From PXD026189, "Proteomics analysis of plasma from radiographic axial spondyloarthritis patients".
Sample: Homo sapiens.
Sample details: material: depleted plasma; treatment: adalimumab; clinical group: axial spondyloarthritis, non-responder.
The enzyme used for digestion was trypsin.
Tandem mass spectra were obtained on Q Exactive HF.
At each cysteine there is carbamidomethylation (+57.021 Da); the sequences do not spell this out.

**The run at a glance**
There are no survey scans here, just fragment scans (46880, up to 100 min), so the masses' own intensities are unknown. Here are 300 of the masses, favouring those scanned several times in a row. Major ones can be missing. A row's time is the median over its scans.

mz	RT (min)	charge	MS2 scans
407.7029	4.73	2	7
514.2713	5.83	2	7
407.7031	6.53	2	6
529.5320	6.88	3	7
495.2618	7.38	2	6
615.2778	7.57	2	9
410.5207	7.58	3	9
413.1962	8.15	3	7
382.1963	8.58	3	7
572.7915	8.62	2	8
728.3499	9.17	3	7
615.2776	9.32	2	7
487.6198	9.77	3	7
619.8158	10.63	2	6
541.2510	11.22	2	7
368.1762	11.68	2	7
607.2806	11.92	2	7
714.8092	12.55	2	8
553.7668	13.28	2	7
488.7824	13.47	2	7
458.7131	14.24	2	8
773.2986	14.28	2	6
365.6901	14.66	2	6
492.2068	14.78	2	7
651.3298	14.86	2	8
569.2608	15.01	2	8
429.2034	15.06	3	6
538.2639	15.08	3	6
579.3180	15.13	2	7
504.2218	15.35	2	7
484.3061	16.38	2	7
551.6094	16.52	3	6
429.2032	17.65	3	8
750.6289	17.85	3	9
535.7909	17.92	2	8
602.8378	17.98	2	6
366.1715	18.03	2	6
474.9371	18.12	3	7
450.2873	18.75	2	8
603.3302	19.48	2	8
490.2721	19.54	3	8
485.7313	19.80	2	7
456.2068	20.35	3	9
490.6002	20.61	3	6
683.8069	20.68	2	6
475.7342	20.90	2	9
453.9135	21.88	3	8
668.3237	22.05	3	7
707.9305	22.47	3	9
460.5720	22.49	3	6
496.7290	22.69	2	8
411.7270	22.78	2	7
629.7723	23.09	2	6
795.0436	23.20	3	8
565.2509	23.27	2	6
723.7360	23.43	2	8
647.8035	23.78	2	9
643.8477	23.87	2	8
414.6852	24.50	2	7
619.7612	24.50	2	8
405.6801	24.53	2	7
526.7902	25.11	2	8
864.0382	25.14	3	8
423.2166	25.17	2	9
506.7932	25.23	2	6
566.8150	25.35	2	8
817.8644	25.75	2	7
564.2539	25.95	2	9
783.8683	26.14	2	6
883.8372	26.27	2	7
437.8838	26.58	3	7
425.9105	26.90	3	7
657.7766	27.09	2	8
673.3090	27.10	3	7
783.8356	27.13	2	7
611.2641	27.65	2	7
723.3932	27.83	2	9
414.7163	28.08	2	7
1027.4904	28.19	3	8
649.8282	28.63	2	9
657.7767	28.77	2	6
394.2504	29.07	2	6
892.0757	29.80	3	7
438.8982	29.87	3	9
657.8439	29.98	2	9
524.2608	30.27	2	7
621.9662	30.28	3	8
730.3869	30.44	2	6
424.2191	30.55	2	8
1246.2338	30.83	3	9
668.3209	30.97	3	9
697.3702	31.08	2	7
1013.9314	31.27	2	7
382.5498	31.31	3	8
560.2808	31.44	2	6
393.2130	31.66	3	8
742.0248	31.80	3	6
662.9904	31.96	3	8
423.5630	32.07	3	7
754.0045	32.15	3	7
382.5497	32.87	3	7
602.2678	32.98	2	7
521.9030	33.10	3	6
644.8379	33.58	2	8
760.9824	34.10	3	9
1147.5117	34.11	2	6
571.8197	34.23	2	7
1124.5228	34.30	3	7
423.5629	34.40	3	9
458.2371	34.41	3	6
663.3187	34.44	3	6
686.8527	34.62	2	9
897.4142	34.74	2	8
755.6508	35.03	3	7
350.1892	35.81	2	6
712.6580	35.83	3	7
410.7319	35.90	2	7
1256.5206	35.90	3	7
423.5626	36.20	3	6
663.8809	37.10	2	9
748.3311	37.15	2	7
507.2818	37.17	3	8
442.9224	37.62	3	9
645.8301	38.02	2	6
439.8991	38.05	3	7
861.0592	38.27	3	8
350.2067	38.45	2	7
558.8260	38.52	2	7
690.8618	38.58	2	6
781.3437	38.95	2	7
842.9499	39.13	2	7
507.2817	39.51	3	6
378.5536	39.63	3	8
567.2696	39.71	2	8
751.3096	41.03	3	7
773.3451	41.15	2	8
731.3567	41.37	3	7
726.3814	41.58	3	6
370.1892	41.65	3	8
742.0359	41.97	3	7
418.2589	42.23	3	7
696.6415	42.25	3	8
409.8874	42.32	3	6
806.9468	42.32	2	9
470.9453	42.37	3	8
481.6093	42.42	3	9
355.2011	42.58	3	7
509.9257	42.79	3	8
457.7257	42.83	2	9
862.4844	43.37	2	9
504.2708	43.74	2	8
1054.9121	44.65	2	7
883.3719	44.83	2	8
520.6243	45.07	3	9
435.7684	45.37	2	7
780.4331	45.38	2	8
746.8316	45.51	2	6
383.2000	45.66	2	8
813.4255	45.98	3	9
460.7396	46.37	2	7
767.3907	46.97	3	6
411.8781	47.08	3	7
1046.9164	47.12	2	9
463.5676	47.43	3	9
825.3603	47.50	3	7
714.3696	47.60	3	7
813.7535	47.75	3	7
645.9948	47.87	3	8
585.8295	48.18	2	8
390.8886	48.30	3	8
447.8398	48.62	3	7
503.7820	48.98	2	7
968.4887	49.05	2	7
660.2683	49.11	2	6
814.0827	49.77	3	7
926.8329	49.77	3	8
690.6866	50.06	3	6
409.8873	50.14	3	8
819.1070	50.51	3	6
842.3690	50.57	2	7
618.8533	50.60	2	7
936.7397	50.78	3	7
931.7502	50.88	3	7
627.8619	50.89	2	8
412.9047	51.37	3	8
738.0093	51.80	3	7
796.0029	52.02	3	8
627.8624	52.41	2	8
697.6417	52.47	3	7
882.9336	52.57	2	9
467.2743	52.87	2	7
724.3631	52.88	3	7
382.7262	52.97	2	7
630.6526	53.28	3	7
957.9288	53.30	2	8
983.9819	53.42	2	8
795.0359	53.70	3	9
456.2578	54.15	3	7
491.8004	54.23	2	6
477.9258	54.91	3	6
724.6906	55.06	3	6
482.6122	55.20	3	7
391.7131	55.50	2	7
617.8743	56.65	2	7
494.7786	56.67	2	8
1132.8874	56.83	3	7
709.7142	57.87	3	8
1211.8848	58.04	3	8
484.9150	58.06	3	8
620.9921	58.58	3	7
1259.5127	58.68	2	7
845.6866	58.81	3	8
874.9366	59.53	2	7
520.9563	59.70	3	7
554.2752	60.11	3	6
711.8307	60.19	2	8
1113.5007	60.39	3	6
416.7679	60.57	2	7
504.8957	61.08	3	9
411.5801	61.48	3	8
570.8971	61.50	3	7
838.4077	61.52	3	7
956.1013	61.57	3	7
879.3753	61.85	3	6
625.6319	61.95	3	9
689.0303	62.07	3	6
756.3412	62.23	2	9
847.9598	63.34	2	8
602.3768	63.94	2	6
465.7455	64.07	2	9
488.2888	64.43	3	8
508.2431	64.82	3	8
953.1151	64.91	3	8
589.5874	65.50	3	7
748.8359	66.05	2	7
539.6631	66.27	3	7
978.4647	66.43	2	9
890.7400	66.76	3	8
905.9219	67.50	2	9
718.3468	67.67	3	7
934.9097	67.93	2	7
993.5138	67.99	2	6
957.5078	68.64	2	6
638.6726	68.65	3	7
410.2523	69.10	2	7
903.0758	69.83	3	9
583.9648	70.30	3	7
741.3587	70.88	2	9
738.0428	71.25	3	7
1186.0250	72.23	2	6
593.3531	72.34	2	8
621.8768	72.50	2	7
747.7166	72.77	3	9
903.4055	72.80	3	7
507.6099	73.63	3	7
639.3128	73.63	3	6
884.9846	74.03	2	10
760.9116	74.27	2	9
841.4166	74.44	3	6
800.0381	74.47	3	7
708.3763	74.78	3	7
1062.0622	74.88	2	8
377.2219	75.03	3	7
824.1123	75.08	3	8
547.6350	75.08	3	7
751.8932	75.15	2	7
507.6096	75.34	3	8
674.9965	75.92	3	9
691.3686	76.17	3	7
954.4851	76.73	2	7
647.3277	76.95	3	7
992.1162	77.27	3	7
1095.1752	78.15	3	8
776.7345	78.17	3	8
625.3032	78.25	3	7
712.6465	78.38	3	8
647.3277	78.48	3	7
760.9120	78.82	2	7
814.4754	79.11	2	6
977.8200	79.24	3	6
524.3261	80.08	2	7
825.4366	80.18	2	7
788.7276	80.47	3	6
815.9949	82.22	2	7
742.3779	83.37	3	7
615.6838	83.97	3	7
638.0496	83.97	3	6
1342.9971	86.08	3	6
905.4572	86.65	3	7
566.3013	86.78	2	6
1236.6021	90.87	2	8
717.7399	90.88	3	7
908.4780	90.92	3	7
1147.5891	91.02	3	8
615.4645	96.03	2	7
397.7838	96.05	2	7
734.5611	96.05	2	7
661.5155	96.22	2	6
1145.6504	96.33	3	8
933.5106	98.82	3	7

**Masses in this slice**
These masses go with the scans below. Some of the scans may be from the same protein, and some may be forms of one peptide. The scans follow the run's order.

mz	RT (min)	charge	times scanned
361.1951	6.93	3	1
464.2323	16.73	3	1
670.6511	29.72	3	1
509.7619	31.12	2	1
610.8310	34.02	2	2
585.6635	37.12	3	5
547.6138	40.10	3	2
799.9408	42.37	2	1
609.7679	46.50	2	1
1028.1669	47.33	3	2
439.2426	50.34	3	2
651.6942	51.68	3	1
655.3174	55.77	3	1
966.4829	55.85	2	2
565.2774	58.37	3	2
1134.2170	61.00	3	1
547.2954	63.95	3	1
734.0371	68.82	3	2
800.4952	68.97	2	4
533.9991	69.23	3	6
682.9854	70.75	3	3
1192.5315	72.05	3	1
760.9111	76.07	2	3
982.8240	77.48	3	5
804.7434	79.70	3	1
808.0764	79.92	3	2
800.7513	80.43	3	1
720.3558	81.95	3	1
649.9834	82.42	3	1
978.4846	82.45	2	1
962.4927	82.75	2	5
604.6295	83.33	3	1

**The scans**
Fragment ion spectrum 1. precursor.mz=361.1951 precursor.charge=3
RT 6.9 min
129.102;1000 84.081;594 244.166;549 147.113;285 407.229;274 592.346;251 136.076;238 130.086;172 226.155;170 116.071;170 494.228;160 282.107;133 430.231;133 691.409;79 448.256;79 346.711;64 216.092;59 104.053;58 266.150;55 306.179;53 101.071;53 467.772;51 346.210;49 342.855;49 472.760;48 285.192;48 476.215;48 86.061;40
Annotated peaks: 84.081 = imm K-NH3, 104.053 = imm M, 129.102 = y1-H2O, 130.086 = y1-NH3, 136.076 = imm Y, 147.113 = y1, 226.155 = y2-H2O, 244.166 = y2, 285.192 = internal KVG, 346.210 = y6^2, 407.229 = y3, 448.256 = internal VGKY, 467.772 = y8^2, 592.346 = y5, 691.409 = y6
Interpretation: M(ox)DKVGKYPK
Confidence in the match: 99%

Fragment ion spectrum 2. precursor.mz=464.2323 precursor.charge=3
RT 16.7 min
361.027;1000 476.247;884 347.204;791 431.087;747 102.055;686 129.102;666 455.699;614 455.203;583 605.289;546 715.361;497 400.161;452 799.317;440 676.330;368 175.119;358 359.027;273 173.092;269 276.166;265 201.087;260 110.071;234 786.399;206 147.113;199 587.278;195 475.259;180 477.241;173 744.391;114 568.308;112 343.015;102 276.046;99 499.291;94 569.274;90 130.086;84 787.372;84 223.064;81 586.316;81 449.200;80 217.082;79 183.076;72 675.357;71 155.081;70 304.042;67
Annotated peaks: 102.055 = imm E, 175.119 = y1, 276.166 = y2, 347.204 = y3, 476.247 = y4, 499.291 = b4, 568.308 = b5-H2O, 586.316 = b5, 587.278 = y5-H2O, 605.289 = y5, 676.330 = y6, 715.361 = b6, 786.399 = b7
Interpretation: KQELSEAEQ(deam)ATR
Confidence in the match: 98%

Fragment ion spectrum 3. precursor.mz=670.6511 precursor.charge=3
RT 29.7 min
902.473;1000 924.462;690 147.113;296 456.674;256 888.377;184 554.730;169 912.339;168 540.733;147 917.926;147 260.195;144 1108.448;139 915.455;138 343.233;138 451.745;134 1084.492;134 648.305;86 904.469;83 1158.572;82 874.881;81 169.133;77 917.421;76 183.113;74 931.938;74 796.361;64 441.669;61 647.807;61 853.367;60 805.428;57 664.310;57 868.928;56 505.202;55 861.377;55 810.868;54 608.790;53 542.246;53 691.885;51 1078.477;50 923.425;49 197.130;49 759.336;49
Annotated peaks: 147.113 = y1, 169.133 = internal PV-CO, 197.130 = internal PV, 260.195 = y2, 343.233 = y3-H2O, 451.745 = y8^2, 456.674 = b8^2, 505.202 = b9^2, 554.730 = b10^2, 691.885 = y12^2, 805.428 = y7, 902.473 = y8, 912.339 = b8, 923.425 = b17-H2O^2, 1108.448 = b10
Interpretation: SGQSEDRQPVPGQQMTLK, carrying an aluminium ion in place of three protons (+23.958 Da) at an undetermined site
Confidence in the match: 40%

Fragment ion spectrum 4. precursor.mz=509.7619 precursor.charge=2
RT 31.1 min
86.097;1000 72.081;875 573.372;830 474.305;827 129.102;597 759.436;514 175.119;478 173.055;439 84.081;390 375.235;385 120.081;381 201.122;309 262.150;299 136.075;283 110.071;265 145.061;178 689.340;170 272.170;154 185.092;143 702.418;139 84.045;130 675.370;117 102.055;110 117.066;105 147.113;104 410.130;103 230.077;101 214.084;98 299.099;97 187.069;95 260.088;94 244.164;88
Annotated peaks: 72.081 = imm V, 84.045 = imm E-H2O, 86.097 = imm L/I, 102.055 = imm E, 145.061 = a2, 173.055 = b2, 175.119 = y1, 187.069 = internal GE, 201.122 = internal LS, 260.088 = b3, 262.150 = y2, 299.099 = b4-H2O, 375.235 = y3, 474.305 = y4, 573.372 = y5, 702.418 = y6, 759.436 = y7
Interpretation: DGSGEVVLSR
Confidence in the match: 99%

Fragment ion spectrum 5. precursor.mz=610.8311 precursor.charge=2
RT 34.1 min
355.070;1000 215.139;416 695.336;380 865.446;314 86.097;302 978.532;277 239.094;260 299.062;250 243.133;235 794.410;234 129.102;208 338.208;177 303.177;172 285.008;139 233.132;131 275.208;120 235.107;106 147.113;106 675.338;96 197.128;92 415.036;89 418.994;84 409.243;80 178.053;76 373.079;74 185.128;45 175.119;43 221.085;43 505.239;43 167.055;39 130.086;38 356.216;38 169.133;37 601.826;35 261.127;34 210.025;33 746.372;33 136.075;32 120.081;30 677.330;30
Annotated peaks: 86.097 = imm L/I, 129.102 = y1-H2O, 130.086 = y1-NH3, 147.113 = y1, 185.128 = internal LA, 215.139 = a2, 243.133 = b2, 275.208 = y2, 338.208 = b3-H2O, 356.216 = b3, 409.243 = b4-H2O, 601.826 = parent-H2O^2, 677.330 = y6-H2O, 695.336 = y6, 794.410 = y7, 865.446 = y8, 978.532 = y9
Interpretation: EILAVSMSDKK
Confidence in the match: 99%

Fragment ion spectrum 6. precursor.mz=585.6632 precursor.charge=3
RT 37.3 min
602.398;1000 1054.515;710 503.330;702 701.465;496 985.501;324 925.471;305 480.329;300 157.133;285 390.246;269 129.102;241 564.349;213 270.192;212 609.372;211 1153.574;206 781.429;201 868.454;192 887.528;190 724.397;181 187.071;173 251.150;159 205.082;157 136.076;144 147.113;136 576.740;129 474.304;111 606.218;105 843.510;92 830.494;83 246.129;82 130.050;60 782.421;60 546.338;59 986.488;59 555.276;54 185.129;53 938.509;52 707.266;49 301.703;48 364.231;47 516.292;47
Annotated peaks: 129.102 = y1-H2O, 147.113 = y1, 187.071 = internal GE, 270.192 = b2, 301.703 = y5^2, 390.246 = y3, 480.329 = b4, 503.330 = y4, 516.292 = y10^2, 602.398 = y5, 609.372 = b5, 701.465 = y6, 724.397 = b6, 868.454 = b8, 887.528 = y8, 925.471 = b9, 1054.515 = b10, 1153.574 = b11
Interpretation: RIPIEDGSGEVVLSRK
Confidence in the match: 99%

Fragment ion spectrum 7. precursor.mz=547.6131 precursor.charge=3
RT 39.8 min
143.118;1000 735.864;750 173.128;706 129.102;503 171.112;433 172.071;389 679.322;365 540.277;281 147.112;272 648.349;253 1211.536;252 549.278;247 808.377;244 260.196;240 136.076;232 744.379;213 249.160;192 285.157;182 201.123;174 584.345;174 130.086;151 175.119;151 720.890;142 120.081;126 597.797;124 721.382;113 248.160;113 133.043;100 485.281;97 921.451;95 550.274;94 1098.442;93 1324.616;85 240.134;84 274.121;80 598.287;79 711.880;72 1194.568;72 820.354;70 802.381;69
Annotated peaks: 129.102 = y1-H2O, 130.086 = y1-NH3, 136.076 = imm Y, 143.118 = a2, 147.112 = y1, 171.112 = b2, 260.196 = y2, 540.277 = y8^2, 679.322 = y10^2, 735.864 = y11^2, 1194.568 = y9
Interpretation: AVLYN(deam)YRQ(deam)NQELK
Confidence in the match: 35%
Also possible: AVLYN(deam)YRQNQ(deam)ELK (prob. 35%); AVLYN(deam)YRQN(deam)QELK (prob. 25%)
The peaks do not settle the modification site.

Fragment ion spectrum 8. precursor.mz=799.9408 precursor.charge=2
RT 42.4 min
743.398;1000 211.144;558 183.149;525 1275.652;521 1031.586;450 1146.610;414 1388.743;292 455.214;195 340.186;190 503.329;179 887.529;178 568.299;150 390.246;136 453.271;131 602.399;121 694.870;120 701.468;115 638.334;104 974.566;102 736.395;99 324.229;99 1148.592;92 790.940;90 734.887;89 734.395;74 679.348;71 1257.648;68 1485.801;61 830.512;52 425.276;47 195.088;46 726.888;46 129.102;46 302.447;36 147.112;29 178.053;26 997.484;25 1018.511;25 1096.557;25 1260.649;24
Against scan 6, the neutral mass is about 156.10 Da lighter. Shared peaks include that scan's y1, y3, y4, y5, y6 and y8. Shifted by that mass: that scan's b4 to 324.229 (b3 here), b5 to 453.271 (b4 here), b6 to 568.299 (b5 here), b11 to 997.484 (b10 here).
Annotated peaks: 129.102 = y1-H2O, 147.112 = y1, 183.149 = a2, 211.144 = b2, 324.229 = b3, 340.186 = internal PIE, 390.246 = y3, 425.276 = a4, 453.271 = b4, 455.214 = internal PIED, 503.329 = y4, 568.299 = b5, 602.399 = y5, 638.334 = y12^2, 694.870 = y13^2, 701.468 = y6, 726.888 = b14^2, 734.395 = y14-H2O^2, 734.887 = y14-NH3^2, 743.398 = y14^2, 790.940 = parent-H2O^2, 830.512 = y7, 887.529 = y8, 974.566 = y9, 997.484 = b10, 1031.586 = y10, 1096.557 = b11, 1146.610 = y11, 1257.648 = y12-H2O, 1275.652 = y12, 1388.743 = y13, 1485.801 = y14
Interpretation: IPIEDGSGEVVLSRK
Confidence in the match: 99%

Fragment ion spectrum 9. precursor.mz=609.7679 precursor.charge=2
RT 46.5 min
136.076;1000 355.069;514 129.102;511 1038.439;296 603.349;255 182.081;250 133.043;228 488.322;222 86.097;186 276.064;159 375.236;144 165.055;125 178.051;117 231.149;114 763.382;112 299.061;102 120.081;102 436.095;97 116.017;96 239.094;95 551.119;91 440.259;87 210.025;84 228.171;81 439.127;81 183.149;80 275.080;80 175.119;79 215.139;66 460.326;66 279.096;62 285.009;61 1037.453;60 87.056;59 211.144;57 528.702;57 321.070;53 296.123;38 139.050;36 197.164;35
Annotated peaks: 86.097 = imm L/I, 87.056 = imm N, 120.081 = imm F, 133.043 = imm C(cam), 136.076 = imm Y, 182.081 = y1, 211.144 = b2-NH3, 228.171 = b2, 275.080 = internal CN, 276.064 = internal DC, 279.096 = y2-NH3, 296.123 = y2, 321.070 = internal CC, 375.236 = b3, 436.095 = internal DCC, 439.127 = y3-NH3, 460.326 = a4, 488.322 = b4, 603.349 = b5, 763.382 = b6, 1037.453 = b8
Interpretation: KVFLDCCNY
Confidence in the match: 99%

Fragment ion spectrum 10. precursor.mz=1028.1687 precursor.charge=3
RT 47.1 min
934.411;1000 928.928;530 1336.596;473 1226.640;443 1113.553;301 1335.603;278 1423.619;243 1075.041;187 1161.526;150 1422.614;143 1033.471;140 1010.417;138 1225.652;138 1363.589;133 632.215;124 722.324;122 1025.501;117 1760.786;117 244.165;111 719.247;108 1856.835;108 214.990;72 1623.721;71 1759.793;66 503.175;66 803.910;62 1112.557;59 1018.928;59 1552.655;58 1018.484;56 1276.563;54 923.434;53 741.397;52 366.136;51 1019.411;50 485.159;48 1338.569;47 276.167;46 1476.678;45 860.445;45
Annotated peaks: 276.167 = y2, 722.324 = y6, 741.397 = b7, 803.910 = b15^2, 860.445 = b16^2, 928.928 = y17^2, 934.411 = y8, 1025.501 = b19^2, 1033.471 = y9, 1075.041 = b20^2, 1113.553 = b10, 1161.526 = y10, 1226.640 = b11, 1276.563 = y11, 1363.589 = y12, 1476.678 = y13, 1759.793 = y16, 1760.786 = y16 M+1, 1856.835 = y17
Interpretation: LGREGVQ(deam)KEDIPPADLSDQVPDTESETR
Confidence in the match: 40%

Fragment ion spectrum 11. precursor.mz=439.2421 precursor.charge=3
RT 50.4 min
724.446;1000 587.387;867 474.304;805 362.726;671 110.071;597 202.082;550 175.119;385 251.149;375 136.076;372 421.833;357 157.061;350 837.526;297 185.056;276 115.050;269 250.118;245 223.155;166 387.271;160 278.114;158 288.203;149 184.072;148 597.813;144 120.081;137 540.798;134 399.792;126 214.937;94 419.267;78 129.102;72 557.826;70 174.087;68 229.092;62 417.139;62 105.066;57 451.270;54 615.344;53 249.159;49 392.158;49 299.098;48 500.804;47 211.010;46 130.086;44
Annotated peaks: 110.071 = imm H, 136.076 = imm Y, 174.087 = a2, 175.119 = y1, 184.072 = b2-H2O, 185.056 = b2-NH3, 202.082 = b2, 223.155 = internal LH-CO, 229.092 = internal NN, 250.118 = internal NY-CO, 251.149 = internal LH, 278.114 = internal NY, 288.203 = y2, 299.098 = b3-NH3, 362.726 = y6^2, 387.271 = y3, 392.158 = internal NNY, 419.267 = y7^2, 451.270 = internal LHLS, 474.304 = y4, 500.804 = y8^2, 557.826 = y9^2, 587.387 = y5, 724.446 = y6, 837.526 = y7
Interpretation: SNNYLHLSVLR
Confidence in the match: 99%

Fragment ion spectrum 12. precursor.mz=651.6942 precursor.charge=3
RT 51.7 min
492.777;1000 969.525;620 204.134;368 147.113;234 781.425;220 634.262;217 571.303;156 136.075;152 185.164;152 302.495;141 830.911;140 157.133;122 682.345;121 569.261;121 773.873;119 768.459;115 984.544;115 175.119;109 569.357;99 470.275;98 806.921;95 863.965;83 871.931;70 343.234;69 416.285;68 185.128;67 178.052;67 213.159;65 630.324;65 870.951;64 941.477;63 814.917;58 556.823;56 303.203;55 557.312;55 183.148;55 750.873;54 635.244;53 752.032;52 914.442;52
Annotated peaks: 147.113 = y1, 185.164 = internal VL-CO, 204.134 = y2, 213.159 = internal VL, 303.203 = y3, 416.285 = y4, 492.777 = y9^2, 969.525 = b9, 984.544 = y9
Interpretation: KVLLDGVQ(deam)N(deam)PRAEDLVGK
Confidence in the match: 85%

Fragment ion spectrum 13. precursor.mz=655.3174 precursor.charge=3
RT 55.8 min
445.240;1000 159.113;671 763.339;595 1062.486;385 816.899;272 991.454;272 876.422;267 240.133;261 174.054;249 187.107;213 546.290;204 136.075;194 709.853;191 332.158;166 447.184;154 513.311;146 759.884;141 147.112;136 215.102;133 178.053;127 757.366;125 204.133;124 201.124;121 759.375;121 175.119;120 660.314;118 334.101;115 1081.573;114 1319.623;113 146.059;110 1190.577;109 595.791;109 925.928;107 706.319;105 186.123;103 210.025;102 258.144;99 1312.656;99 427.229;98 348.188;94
Annotated peaks: 147.112 = y1, 186.123 = y2-H2O, 187.107 = y2-NH3, 204.133 = y2, 215.102 = internal DV, 240.133 = internal EK-H2O, 258.144 = internal EK, 332.158 = b2, 334.101 = internal W(diox)D, 348.188 = y4, 427.229 = y5-H2O, 445.240 = y5, 447.184 = b3, 546.290 = y6, 595.791 = y12^2, 660.314 = y13^2, 706.319 = y7, 709.853 = y14^2, 759.375 = y15^2, 763.339 = y8, 816.899 = y16^2, 876.422 = y9, 925.928 = y17^2, 991.454 = y10, 1062.486 = y11, 1190.577 = y12, 1319.623 = y13
Interpretation: IW(diox)DVVEKADIGCTPGSGK
Confidence in the match: 90%

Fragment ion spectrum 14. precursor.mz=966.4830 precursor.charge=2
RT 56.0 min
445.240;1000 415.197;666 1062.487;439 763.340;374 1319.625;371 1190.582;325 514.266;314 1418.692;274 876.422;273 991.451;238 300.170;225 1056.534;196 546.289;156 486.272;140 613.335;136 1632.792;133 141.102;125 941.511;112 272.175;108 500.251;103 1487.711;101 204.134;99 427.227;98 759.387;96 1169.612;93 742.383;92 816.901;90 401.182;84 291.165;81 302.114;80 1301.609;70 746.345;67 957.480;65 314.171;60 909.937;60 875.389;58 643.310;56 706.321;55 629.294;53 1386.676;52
Relative to scan 13, this peptide measures about 31.98 Da lighter. Shared peaks include that scan's y8, y9, y10, y11, y12, y13, y15^2 and y16^2. Shifted by that mass, divided by the ion's charge: scan 13's b3 to 415.197, y17^2 to 909.937.
Annotated peaks: 204.134 = y2, 272.175 = a2, 291.165 = y3, 300.170 = b2, 302.114 = internal WD, 314.171 = internal DVV, 401.182 = internal WDV, 415.197 = b3, 427.227 = y5-H2O, 445.240 = y5, 486.272 = a4, 500.251 = internal WDVV, 514.266 = b4, 546.289 = y6, 613.335 = b5, 706.321 = y7, 742.383 = b6, 759.387 = y15^2, 763.340 = y8, 816.901 = y16^2, 876.422 = y9, 909.937 = y17^2, 941.511 = b8, 957.480 = parent-H2O^2, 991.451 = y10, 1056.534 = b9, 1062.487 = y11, 1169.612 = b10, 1190.582 = y12, 1301.609 = y13-H2O, 1319.625 = y13, 1386.676 = b12, 1418.692 = y14, 1487.711 = b13, 1632.792 = y16
Interpretation: IWDVVEKADIGCTPGSGK
Confidence in the match: 99%

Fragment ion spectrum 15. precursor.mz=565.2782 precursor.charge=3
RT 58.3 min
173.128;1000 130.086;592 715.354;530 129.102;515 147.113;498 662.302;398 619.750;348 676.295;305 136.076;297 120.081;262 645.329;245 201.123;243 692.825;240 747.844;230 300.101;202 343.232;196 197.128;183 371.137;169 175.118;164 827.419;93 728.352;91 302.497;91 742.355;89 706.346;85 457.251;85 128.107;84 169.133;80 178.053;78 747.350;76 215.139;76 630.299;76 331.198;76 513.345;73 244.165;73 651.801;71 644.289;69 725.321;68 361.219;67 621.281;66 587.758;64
Annotated peaks: 129.102 = y1-H2O, 130.086 = y1-NH3, 147.113 = y1, 173.128 = a2, 201.123 = b2, 343.232 = y3, 361.219 = y7-H2O^2, 513.345 = y5, 715.354 = y13-CH4SO^2, 747.350 = y13^2
Interpretation: TVM(ox)VNIENPEGIPVK + a potassium ion in place of a proton (+37.956 Da) (site open)
Confidence in the match: 35%

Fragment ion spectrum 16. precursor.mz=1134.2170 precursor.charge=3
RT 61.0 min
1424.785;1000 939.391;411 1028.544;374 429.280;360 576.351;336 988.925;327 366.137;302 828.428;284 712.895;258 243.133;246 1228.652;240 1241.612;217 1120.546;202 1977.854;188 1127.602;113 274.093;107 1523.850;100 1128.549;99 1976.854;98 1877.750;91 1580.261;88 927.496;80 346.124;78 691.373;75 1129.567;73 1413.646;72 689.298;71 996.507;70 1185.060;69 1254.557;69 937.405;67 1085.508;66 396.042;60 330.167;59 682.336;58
Annotated peaks: 243.133 = b2, 330.167 = b3, 346.124 = internal ESE, 429.280 = y4, 576.351 = y5, 689.298 = b6, 691.373 = y6, 712.895 = y13^2, 828.428 = y7, 927.496 = y8, 939.391 = b17^2, 988.925 = b18^2, 1028.544 = y9, 1120.546 = y21^2, 1127.602 = y10, 1128.549 = parent-NH3^3, 1185.060 = y22^2, 1228.652 = y11, 1241.612 = y23^2, 1424.785 = y13, 1523.850 = y14, 1877.750 = b17, 1976.854 = b18, 1977.854 = b18 M+1
Interpretation: LESEETMVLEAHDAQGDVPVTVTVHDFPGKK + a sodium ion in place of a proton (+21.982 Da) (site open)
Confidence in the match: 90%

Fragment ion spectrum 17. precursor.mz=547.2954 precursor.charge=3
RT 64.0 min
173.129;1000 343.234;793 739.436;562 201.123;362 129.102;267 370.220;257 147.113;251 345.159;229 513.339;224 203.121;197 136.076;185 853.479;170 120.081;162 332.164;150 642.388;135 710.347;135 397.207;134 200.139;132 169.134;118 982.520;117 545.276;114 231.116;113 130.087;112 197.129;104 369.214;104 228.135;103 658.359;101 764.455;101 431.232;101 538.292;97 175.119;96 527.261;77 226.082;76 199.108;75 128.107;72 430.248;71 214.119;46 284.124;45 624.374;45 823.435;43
Annotated peaks: 129.102 = y1-H2O, 130.087 = y1-NH3, 147.113 = y1, 169.134 = internal PV-CO, 173.129 = a2, 197.129 = internal PV, 200.139 = internal NI-CO, 201.123 = b2, 203.121 = internal VM-CO, 214.119 = internal VN, 228.135 = internal NI, 231.116 = internal VM, 284.124 = internal PEG, 332.164 = b3, 343.234 = y3, 345.159 = internal MVN, 370.220 = y7^2, 397.207 = internal PEGI, 431.232 = b4, 513.339 = y5, 527.261 = b5-H2O, 545.276 = b5, 624.374 = y6-H2O, 642.388 = y6, 658.359 = b6, 739.436 = y7, 853.479 = y8, 982.520 = y9
Interpretation: TVMVNIENPEGIPVK
Confidence in the match: 99%

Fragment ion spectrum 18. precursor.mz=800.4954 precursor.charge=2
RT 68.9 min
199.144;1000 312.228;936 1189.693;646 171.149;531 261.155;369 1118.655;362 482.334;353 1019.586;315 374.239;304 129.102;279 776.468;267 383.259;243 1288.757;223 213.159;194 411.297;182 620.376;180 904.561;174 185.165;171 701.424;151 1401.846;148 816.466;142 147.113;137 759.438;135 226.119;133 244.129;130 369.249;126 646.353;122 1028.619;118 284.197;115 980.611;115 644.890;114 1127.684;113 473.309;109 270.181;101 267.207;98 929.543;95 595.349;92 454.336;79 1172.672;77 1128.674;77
Annotated peaks: 129.102 = y1-H2O, 147.113 = y1, 171.149 = a2, 185.165 = internal VL-CO, 199.144 = b2, 213.159 = internal VL, 244.129 = y2-NH3, 261.155 = y2, 270.181 = internal VAV, 284.197 = internal LVA, 312.228 = b3, 374.239 = y3, 411.297 = b4, 454.336 = a5, 473.309 = y4, 482.334 = b5, 595.349 = y11^2, 620.376 = y5, 644.890 = y12^2, 701.424 = y13^2, 759.438 = y7-NH3, 776.468 = y7, 904.561 = y8, 980.611 = b10, 1019.586 = y9, 1118.655 = y10, 1127.684 = b11, 1172.672 = y11-NH3, 1189.693 = y11, 1288.757 = y12, 1401.846 = y13
Interpretation: VVLVAVDKGVFVLNK
Confidence in the match: 99%

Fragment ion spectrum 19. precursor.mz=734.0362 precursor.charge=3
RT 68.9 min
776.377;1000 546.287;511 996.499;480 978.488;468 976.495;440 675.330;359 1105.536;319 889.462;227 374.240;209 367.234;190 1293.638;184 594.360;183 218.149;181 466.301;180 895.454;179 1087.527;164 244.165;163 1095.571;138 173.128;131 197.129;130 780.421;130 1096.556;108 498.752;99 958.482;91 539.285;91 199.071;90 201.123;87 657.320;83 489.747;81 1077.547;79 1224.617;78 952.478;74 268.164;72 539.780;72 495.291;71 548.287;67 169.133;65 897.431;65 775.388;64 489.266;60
Annotated peaks: 169.133 = a2, 197.129 = b2, 201.123 = y2-NH3, 218.149 = y2, 268.164 = internal PVA, 367.234 = b4, 374.240 = y4, 466.301 = b5, 489.266 = y5, 495.291 = internal PVAVQ, 546.287 = y6, 594.360 = b6, 657.320 = y7-H2O, 675.330 = y7, 776.377 = y8, 780.421 = b8, 889.462 = y9, 895.454 = b9, 958.482 = y10-H2O, 976.495 = y10, 978.488 = b10-H2O, 996.499 = b10, 1077.547 = b11-H2O, 1087.527 = y11-H2O, 1095.571 = b11, 1105.536 = y11, 1224.617 = b12, 1293.638 = b13-H2O
Interpretation: VPVAVQGEDTVQ(deam)SLTQ(deam)GDGVAK
Confidence in the match: 80%
Also possible: PVVAVQGEDTVQ(deam)SLTQ(deam)GDGVAK (prob. 15%)
The peaks leave doubt about the order of one residue pair.

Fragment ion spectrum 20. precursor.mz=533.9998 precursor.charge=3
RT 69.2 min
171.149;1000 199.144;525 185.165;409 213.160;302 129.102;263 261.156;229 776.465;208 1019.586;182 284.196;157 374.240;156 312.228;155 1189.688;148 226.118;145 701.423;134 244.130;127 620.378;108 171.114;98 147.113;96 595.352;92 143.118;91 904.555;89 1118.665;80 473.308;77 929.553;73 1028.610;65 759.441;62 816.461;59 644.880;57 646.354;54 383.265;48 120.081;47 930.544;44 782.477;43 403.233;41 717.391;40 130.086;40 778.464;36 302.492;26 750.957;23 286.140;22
Same neutral mass as scan 18, at another charge and at about the same time. Recurring here: that scan's y7, y8, y9, y10, y11, y11^2, y12^2 and y13^2.
Annotated peaks: 120.081 = imm F, 129.102 = y1-H2O, 130.086 = y1-NH3, 143.118 = internal VA-CO, 147.113 = y1, 171.114 = internal VA, 171.149 = a2, 185.165 = internal VL-CO, 199.144 = b2, 213.160 = internal VL, 244.130 = y2-NH3, 261.156 = y2, 284.196 = internal LVA, 286.140 = internal AVD, 312.228 = b3, 374.240 = y3, 383.265 = internal VLVA, 403.233 = internal GVFV, 473.308 = y4, 595.352 = y11^2, 620.378 = y5, 644.880 = y12^2, 701.423 = y13^2, 750.957 = y14^2, 759.441 = y7-NH3, 776.465 = y7, 904.555 = y8, 1019.586 = y9, 1118.665 = y10, 1189.688 = y11
Interpretation: VVLVAVDKGVFVLNK
Confidence in the match: 99%

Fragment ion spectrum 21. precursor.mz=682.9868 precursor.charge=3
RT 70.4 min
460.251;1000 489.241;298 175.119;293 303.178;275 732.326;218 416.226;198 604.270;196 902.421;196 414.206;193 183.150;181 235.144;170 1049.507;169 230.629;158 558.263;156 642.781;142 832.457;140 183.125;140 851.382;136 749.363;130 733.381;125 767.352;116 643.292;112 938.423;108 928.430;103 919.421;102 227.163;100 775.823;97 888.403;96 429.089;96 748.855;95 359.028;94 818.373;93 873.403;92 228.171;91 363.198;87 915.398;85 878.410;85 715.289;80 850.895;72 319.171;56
Annotated peaks: -
Interpretation: unassigned

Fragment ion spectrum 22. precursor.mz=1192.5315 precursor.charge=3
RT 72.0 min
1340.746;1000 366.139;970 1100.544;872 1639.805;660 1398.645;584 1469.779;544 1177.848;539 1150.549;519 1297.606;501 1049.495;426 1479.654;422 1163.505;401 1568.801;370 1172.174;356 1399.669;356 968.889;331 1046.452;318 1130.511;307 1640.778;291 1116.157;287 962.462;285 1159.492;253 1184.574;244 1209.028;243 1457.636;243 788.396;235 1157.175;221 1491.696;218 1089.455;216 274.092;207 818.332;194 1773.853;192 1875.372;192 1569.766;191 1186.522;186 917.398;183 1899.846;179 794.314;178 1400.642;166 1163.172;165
Annotated peaks: 788.396 = y7, 962.462 = y9, 968.889 = b19^2, 1049.495 = y10, 1089.455 = b22^2, 1150.549 = y11, 1159.492 = b12, 1186.522 = parent-H2O^3, 1209.028 = y23^2, 1297.606 = y12, 1398.645 = y13, 1479.654 = y29^2, 1639.805 = y16
Interpretation: ADIGCTPGSGKDYAGVFSDAGLTFTSSSGQQTAQR and a potassium ion in place of a proton (+37.956 Da), position not fixed by the fragments
Confidence in the match: 40%

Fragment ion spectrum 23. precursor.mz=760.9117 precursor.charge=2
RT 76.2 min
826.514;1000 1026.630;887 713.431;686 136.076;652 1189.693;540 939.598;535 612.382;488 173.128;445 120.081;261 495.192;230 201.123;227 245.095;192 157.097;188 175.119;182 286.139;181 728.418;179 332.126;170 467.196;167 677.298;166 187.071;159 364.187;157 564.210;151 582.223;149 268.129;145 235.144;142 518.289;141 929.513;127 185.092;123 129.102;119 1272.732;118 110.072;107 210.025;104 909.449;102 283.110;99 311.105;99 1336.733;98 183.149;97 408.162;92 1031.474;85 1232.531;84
Annotated peaks: 136.076 = imm Y, 157.097 = a2, 173.128 = internal SI-CO, 175.119 = y1, 185.092 = b2, 201.123 = internal SI, 245.095 = internal PM(ox), 268.129 = b3-CH4SO, 283.110 = internal M(ox)Y-CO, 311.105 = internal M(ox)Y, 332.126 = b3, 364.187 = internal YSI, 408.162 = internal PM(ox)Y, 467.196 = a4, 495.192 = b4, 564.210 = b5-H2O, 582.223 = b5, 612.382 = y5, 677.298 = b6-H2O, 713.431 = y6, 826.514 = y7, 939.598 = y8, 1026.630 = y9, 1189.693 = y10, 1272.732 = y11-CH4SO, 1336.733 = y11
Interpretation: SPM(ox)YSIITPNILR
Confidence in the match: 99%

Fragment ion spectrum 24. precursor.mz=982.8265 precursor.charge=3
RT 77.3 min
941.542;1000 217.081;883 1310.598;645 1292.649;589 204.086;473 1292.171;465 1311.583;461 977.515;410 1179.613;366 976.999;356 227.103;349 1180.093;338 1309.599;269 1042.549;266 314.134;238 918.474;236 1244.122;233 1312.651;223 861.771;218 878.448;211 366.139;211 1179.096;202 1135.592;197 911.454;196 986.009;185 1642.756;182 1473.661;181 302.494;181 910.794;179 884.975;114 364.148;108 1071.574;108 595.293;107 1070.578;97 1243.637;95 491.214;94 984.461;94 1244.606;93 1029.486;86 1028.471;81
Annotated peaks: 217.081 = b2, 314.134 = internal PES, 364.148 = b3, 861.771 = y22^3, 884.975 = y16^2, 910.794 = y23^3, 941.542 = y9, 976.999 = y17-H2O^2, 977.515 = y17-NH3^2, 986.009 = y17^2, 1042.549 = y18^2, 1070.578 = y10, 1071.574 = y10 M+1, 1135.592 = y19^2, 1179.096 = y20^2, 1243.637 = y21^2, 1292.171 = y22^2
Interpretation: SEFPESWLW(ox)NVEDLKEPPKNGISTK
Confidence in the match: 40%

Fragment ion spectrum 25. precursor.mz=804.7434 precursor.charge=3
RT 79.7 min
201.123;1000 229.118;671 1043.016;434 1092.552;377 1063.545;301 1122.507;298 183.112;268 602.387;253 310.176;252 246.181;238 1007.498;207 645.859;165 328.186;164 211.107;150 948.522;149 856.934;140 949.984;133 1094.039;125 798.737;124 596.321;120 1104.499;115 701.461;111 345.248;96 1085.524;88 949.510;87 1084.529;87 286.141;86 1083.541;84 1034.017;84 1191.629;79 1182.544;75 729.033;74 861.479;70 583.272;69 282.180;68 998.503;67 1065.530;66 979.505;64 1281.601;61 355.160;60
Annotated peaks: 201.123 = a2, 211.107 = b2-H2O, 229.118 = b2, 246.181 = y2, 286.141 = internal VAD, 310.176 = b3-H2O, 328.186 = b3, 345.248 = y3, 583.272 = b6-H2O, 596.321 = y11^2, 602.387 = y6, 645.859 = y12^2, 701.461 = y7, 798.737 = parent-H2O^3, 856.934 = y15^2, 861.479 = y8, 948.522 = y9, 949.984 = y17^2, 1007.498 = y18^2, 1034.017 = y19-H2O^2, 1043.016 = y19^2, 1063.545 = y10, 1083.541 = y20-H2O^2, 1092.552 = y20^2, 1104.499 = b10-H2O, 1122.507 = b10, 1191.629 = y11
Interpretation: EVVADSVWVDVKDSCVGSLVVK and a sodium ion in place of a proton (+21.982 Da), position not fixed by the fragments
Confidence in the match: 90%

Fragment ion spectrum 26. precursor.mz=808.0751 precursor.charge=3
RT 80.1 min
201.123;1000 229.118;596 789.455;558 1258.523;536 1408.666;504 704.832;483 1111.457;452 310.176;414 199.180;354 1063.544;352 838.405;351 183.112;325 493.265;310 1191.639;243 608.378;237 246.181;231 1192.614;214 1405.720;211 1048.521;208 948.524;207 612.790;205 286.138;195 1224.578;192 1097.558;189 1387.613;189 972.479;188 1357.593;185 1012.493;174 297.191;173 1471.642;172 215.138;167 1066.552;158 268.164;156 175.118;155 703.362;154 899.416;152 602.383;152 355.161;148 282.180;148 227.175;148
Annotated peaks: 201.123 = a2, 229.118 = b2, 246.181 = y2, 286.138 = internal VAD, 310.176 = b3-H2O, 602.383 = y6, 703.362 = y13^2, 948.524 = y9, 1012.493 = y18^2, 1063.544 = y10, 1097.558 = y20^2, 1191.639 = y11, 1405.720 = y13
Interpretation: EVVADSVW(diox)VDVKDSCVGSLVVK
Confidence in the match: 35%

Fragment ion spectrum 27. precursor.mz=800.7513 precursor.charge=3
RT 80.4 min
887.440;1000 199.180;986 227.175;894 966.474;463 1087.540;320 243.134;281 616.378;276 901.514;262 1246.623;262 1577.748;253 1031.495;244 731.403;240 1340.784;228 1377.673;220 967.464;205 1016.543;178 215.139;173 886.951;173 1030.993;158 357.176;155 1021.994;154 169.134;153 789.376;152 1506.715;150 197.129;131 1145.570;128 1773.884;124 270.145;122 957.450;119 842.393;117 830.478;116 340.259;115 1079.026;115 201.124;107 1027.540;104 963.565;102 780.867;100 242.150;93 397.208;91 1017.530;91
Annotated peaks: 169.134 = internal PV-CO, 197.129 = internal PV, 199.180 = a2, 215.139 = internal LQ(deam)-CO, 227.175 = b2, 243.134 = internal LQ(deam), 340.259 = b3, 357.176 = internal AVDA, 397.208 = internal PVAQ(deam), 616.378 = y5, 731.403 = y6, 780.867 = y14-NH3^2, 789.376 = y14^2, 830.478 = y7, 887.440 = y16^2, 901.514 = y8, 966.474 = y18^2, 1016.543 = y9, 1021.994 = y19-H2O^2, 1030.993 = y19^2, 1031.495 = y19^2 M+1, 1079.026 = y20-NH3^2, 1087.540 = y20^2, 1145.570 = y10, 1246.623 = y11, 1377.673 = y12, 1506.715 = y13, 1577.748 = y14, 1773.884 = y16
Interpretation: ILLQ(deam)GTPVAQ(deam)MTEDAVDAERLK
Confidence in the match: 98%

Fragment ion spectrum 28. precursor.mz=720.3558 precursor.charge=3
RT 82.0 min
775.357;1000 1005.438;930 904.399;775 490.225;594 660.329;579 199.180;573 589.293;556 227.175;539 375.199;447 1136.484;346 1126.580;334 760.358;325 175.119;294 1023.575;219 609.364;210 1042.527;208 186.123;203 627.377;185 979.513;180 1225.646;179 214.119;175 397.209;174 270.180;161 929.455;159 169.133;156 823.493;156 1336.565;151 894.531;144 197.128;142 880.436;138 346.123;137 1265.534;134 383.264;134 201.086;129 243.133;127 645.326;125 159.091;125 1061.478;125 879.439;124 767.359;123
Against scan 27, the neutral mass is about 241.19 Da lighter. Shared peaks include that scan's b2. Moved by the same mass: that scan's y5 to 375.199 (y3 here), y6 to 490.225 (y4 here), y7 to 589.293 (y5 here), y8 to 660.329 (y6 here), y9 to 775.357 (y7 here).
Annotated peaks: 169.133 = internal PV-CO, 175.119 = y1, 197.128 = internal PV, 199.180 = a2, 201.086 = internal AQ(deam), 227.175 = b2, 243.133 = internal LQ(deam), 346.123 = internal TED, 375.199 = y3, 397.209 = internal PVAQ(deam), 490.225 = y4, 589.293 = y5, 609.364 = b6-H2O, 627.377 = b6, 660.329 = y6, 775.357 = y7, 823.493 = b8, 894.531 = b9, 904.399 = y8, 1005.438 = y9, 1023.575 = b10, 1136.484 = y10, 1265.534 = y11, 1336.565 = y12
Interpretation: ILLQ(deam)GTPVAQ(deam)MTEDAVDAER
Confidence in the match: 95%

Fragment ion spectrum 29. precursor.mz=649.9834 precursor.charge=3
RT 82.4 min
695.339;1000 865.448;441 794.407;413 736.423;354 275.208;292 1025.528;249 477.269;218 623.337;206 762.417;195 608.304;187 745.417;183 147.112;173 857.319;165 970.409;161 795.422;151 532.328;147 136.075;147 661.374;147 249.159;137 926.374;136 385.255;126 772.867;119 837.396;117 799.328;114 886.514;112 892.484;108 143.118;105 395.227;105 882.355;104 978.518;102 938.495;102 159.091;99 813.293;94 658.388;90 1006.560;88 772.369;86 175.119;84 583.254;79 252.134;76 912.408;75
Relative to scan 5, this peptide measures about 727.28 Da heavier. Recurring here: scan 5's y1, y2, y6, y7, y8 and y9. Moved by the same mass: that scan's b2 to 970.409 (b8 here).
Annotated peaks: 147.112 = y1, 159.091 = imm W, 275.208 = y2, 477.269 = y4, 608.304 = y5, 695.339 = y6, 794.407 = y7, 857.319 = b7, 865.448 = y8, 970.409 = b8, 978.518 = y9
Interpretation: DSITTWEILAVSMSDKK, carrying an aluminium ion in place of three protons (+23.958 Da) at an undetermined site
Confidence in the match: 90%

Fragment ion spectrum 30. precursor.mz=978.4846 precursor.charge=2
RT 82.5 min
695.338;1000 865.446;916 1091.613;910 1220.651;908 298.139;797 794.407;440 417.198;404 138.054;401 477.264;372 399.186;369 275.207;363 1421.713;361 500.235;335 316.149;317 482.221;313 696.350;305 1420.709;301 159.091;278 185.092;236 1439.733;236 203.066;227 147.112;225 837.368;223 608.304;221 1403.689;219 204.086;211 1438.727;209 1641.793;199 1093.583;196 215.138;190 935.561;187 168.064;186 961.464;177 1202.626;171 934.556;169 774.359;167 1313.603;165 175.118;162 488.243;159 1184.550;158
Against scan 29, this peptide measures about 8.03 Da heavier. Recurring here: scan 29's y1, y2, y4, y5, y6, y7 and y8.
Annotated peaks: 147.112 = y1, 159.091 = imm W, 203.066 = b2, 215.138 = internal IT, 275.207 = y2, 298.139 = b3-H2O, 316.149 = b3, 399.186 = b4-H2O, 417.198 = b4, 477.264 = y4, 500.235 = b5-H2O, 608.304 = y5, 695.338 = y6, 794.407 = y7, 865.446 = y8, 1091.613 = y10, 1202.626 = y11-H2O, 1220.651 = y11, 1420.709 = y12-H2O, 1421.713 = y12-NH3, 1438.727 = y12, 1439.733 = y12 M+1
Interpretation: DSITTW(diox)EILAVSMSDKK
Confidence in the match: 90%

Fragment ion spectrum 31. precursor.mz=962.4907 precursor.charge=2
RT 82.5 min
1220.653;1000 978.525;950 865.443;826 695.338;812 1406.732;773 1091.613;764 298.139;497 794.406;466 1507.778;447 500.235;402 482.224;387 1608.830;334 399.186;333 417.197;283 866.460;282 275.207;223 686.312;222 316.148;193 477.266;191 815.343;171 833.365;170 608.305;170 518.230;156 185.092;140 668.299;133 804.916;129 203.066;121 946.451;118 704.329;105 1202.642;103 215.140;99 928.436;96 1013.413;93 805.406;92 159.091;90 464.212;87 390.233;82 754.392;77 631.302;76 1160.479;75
Compared with scan 29, this peptide measures about 23.96 Da lighter. Shared peaks include scan 29's y2, y4, y5, y6, y7, y8 and y9. Moved by the same mass: that scan's b7 to 833.365, b8 to 946.451.
Annotated peaks: 159.091 = imm W, 203.066 = b2, 215.140 = internal IT, 275.207 = y2, 298.139 = b3-H2O, 316.148 = b3, 390.233 = y3, 399.186 = b4-H2O, 417.197 = b4, 477.266 = y4, 500.235 = b5-H2O, 608.305 = y5, 686.312 = b6-H2O, 695.338 = y6, 704.329 = b6, 754.392 = y13^2, 794.406 = y7, 804.916 = y14^2, 833.365 = b7, 865.443 = y8, 928.436 = b8-H2O, 946.451 = b8, 978.525 = y9, 1091.613 = y10, 1202.642 = y11-H2O, 1220.653 = y11, 1406.732 = y12, 1507.778 = y13, 1608.830 = y14
Interpretation: DSITTWEILAVSMSDKK
Confidence in the match: 99%

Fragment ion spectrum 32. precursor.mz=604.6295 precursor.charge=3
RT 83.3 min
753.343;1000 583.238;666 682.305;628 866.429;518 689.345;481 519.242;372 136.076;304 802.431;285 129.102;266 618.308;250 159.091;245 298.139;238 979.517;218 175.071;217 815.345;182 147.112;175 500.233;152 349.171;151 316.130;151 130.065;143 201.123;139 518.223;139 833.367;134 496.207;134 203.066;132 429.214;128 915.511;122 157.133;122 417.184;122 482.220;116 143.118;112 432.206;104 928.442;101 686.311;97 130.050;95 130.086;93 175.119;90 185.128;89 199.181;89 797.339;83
Compared with scan 31, this peptide measures about 112.10 Da lighter. The peaks in common include scan 31's b2 and b7. Moved by the same mass: that scan's y5 to 496.207 (y4 here), y6 to 583.238 (y5 here), y7 to 682.305 (y6 here), y8 to 753.343 (y7 here), y9 to 866.429 (y8 here).
Annotated peaks: 129.102 = y1-H2O, 130.086 = y1-NH3, 147.112 = y1, 157.133 = internal LA-CO, 159.091 = imm W, 175.071 = a2, 185.128 = internal LA, 201.123 = internal SI, 203.066 = b2, 298.139 = b3-H2O, 316.130 = internal WE, 349.171 = y3, 429.214 = internal WEI, 432.206 = y4-CH4SO, 496.207 = y4, 500.233 = b5-H2O, 518.223 = internal TTWE, 519.242 = y5-CH4SO, 583.238 = y5, 618.308 = y6-CH4SO, 682.305 = y6, 686.311 = b6-H2O, 689.345 = y12-H2O^2, 753.343 = y7, 802.431 = y8-CH4SO, 833.367 = b7, 866.429 = y8, 915.511 = y9-CH4SO, 928.442 = b8-H2O, 979.517 = y9
Interpretation: DSITTWEILAVSM(ox)SDK
Confidence in the match: 99%

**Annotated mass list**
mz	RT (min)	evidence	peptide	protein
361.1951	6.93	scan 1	M(ox)DKVGKYPK	C3
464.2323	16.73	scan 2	KQELSEAEQ(deam)ATR	C3
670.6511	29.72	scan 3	SGQSEDRQPVPGQQMTLK, carrying an aluminium ion in place of three protons (+23.958 Da) at an undetermined site (only a guess)	C3, if the peptide is right
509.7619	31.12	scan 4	DGSGEVVLSR	C3
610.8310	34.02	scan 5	EILAVSMSDKK	C3
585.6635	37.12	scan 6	RIPIEDGSGEVVLSRK	C3
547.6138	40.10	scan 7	AVLYN(deam)YRQ(deam)NQELK (site uncertain)	C3
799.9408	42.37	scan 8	IPIEDGSGEVVLSRK	C3
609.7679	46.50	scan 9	KVFLDCCNY	C3
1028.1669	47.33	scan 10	LGREGVQ(deam)KEDIPPADLSDQVPDTESETR (only a guess)	C3, if the peptide is right
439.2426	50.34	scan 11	SNNYLHLSVLR	C3
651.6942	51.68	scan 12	KVLLDGVQ(deam)N(deam)PRAEDLVGK	C3
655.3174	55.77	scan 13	IW(diox)DVVEKADIGCTPGSGK	C3
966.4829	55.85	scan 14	IWDVVEKADIGCTPGSGK	C3
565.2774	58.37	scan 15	TVM(ox)VNIENPEGIPVK, carrying a potassium ion in place of a proton (+37.956 Da) at an undetermined site (only a guess)	C3, if the peptide is right
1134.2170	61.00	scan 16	LESEETMVLEAHDAQGDVPVTVTVHDFPGKK with a sodium ion in place of a proton (+21.982 Da); the site is not settled	C3
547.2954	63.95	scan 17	TVMVNIENPEGIPVK	C3
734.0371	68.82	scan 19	VPVAVQGEDTVQ(deam)SLTQ(deam)GDGVAK (uncertain)	C3, if the peptide is right
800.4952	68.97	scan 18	VVLVAVDKGVFVLNK	C3
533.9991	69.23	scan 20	VVLVAVDKGVFVLNK	C3
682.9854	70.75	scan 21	not assigned	-
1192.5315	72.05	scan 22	ADIGCTPGSGKDYAGVFSDAGLTFTSSSGQQTAQR + a potassium ion in place of a proton (+37.956 Da) (site open) (only a guess)	C3, if the peptide is right
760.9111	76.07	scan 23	SPM(ox)YSIITPNILR	C3
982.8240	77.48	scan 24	SEFPESWLW(ox)NVEDLKEPPKNGISTK (only a guess)	C3, if the peptide is right
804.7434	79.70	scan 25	EVVADSVWVDVKDSCVGSLVVK + a sodium ion in place of a proton (+21.982 Da) (site open)	C3
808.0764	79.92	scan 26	EVVADSVW(diox)VDVKDSCVGSLVVK (only a guess)	C3, if the peptide is right
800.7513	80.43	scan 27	ILLQ(deam)GTPVAQ(deam)MTEDAVDAERLK	C3
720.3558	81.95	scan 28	ILLQ(deam)GTPVAQ(deam)MTEDAVDAER	C3
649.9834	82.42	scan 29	DSITTWEILAVSMSDKK with an aluminium ion in place of three protons (+23.958 Da); the site is not settled	C3
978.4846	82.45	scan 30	DSITTW(diox)EILAVSMSDKK	C3
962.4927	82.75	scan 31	DSITTWEILAVSMSDKK	C3
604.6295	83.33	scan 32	DSITTWEILAVSM(ox)SDK	C3

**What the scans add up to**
- Scans 1, 2, 4, 5, 6, 7, 8, 9, 11, 12, 13, 14, 16, 17, 18, 20, 23, 25, 27, 28, 29, 30, 31 and 32: 20 peptides of Complement C3 (C3, P01024). These scans cover residues 23-66, 162-176, 290-322, 428-439, 452-462, 545-566, 593-607, 616-633, 680-688, 722-730, 797-813, 849-861 and 980-1001 of its 1663 residues. Scans 3, 10, 15, 19, 22, 24 and 26 may belong here too.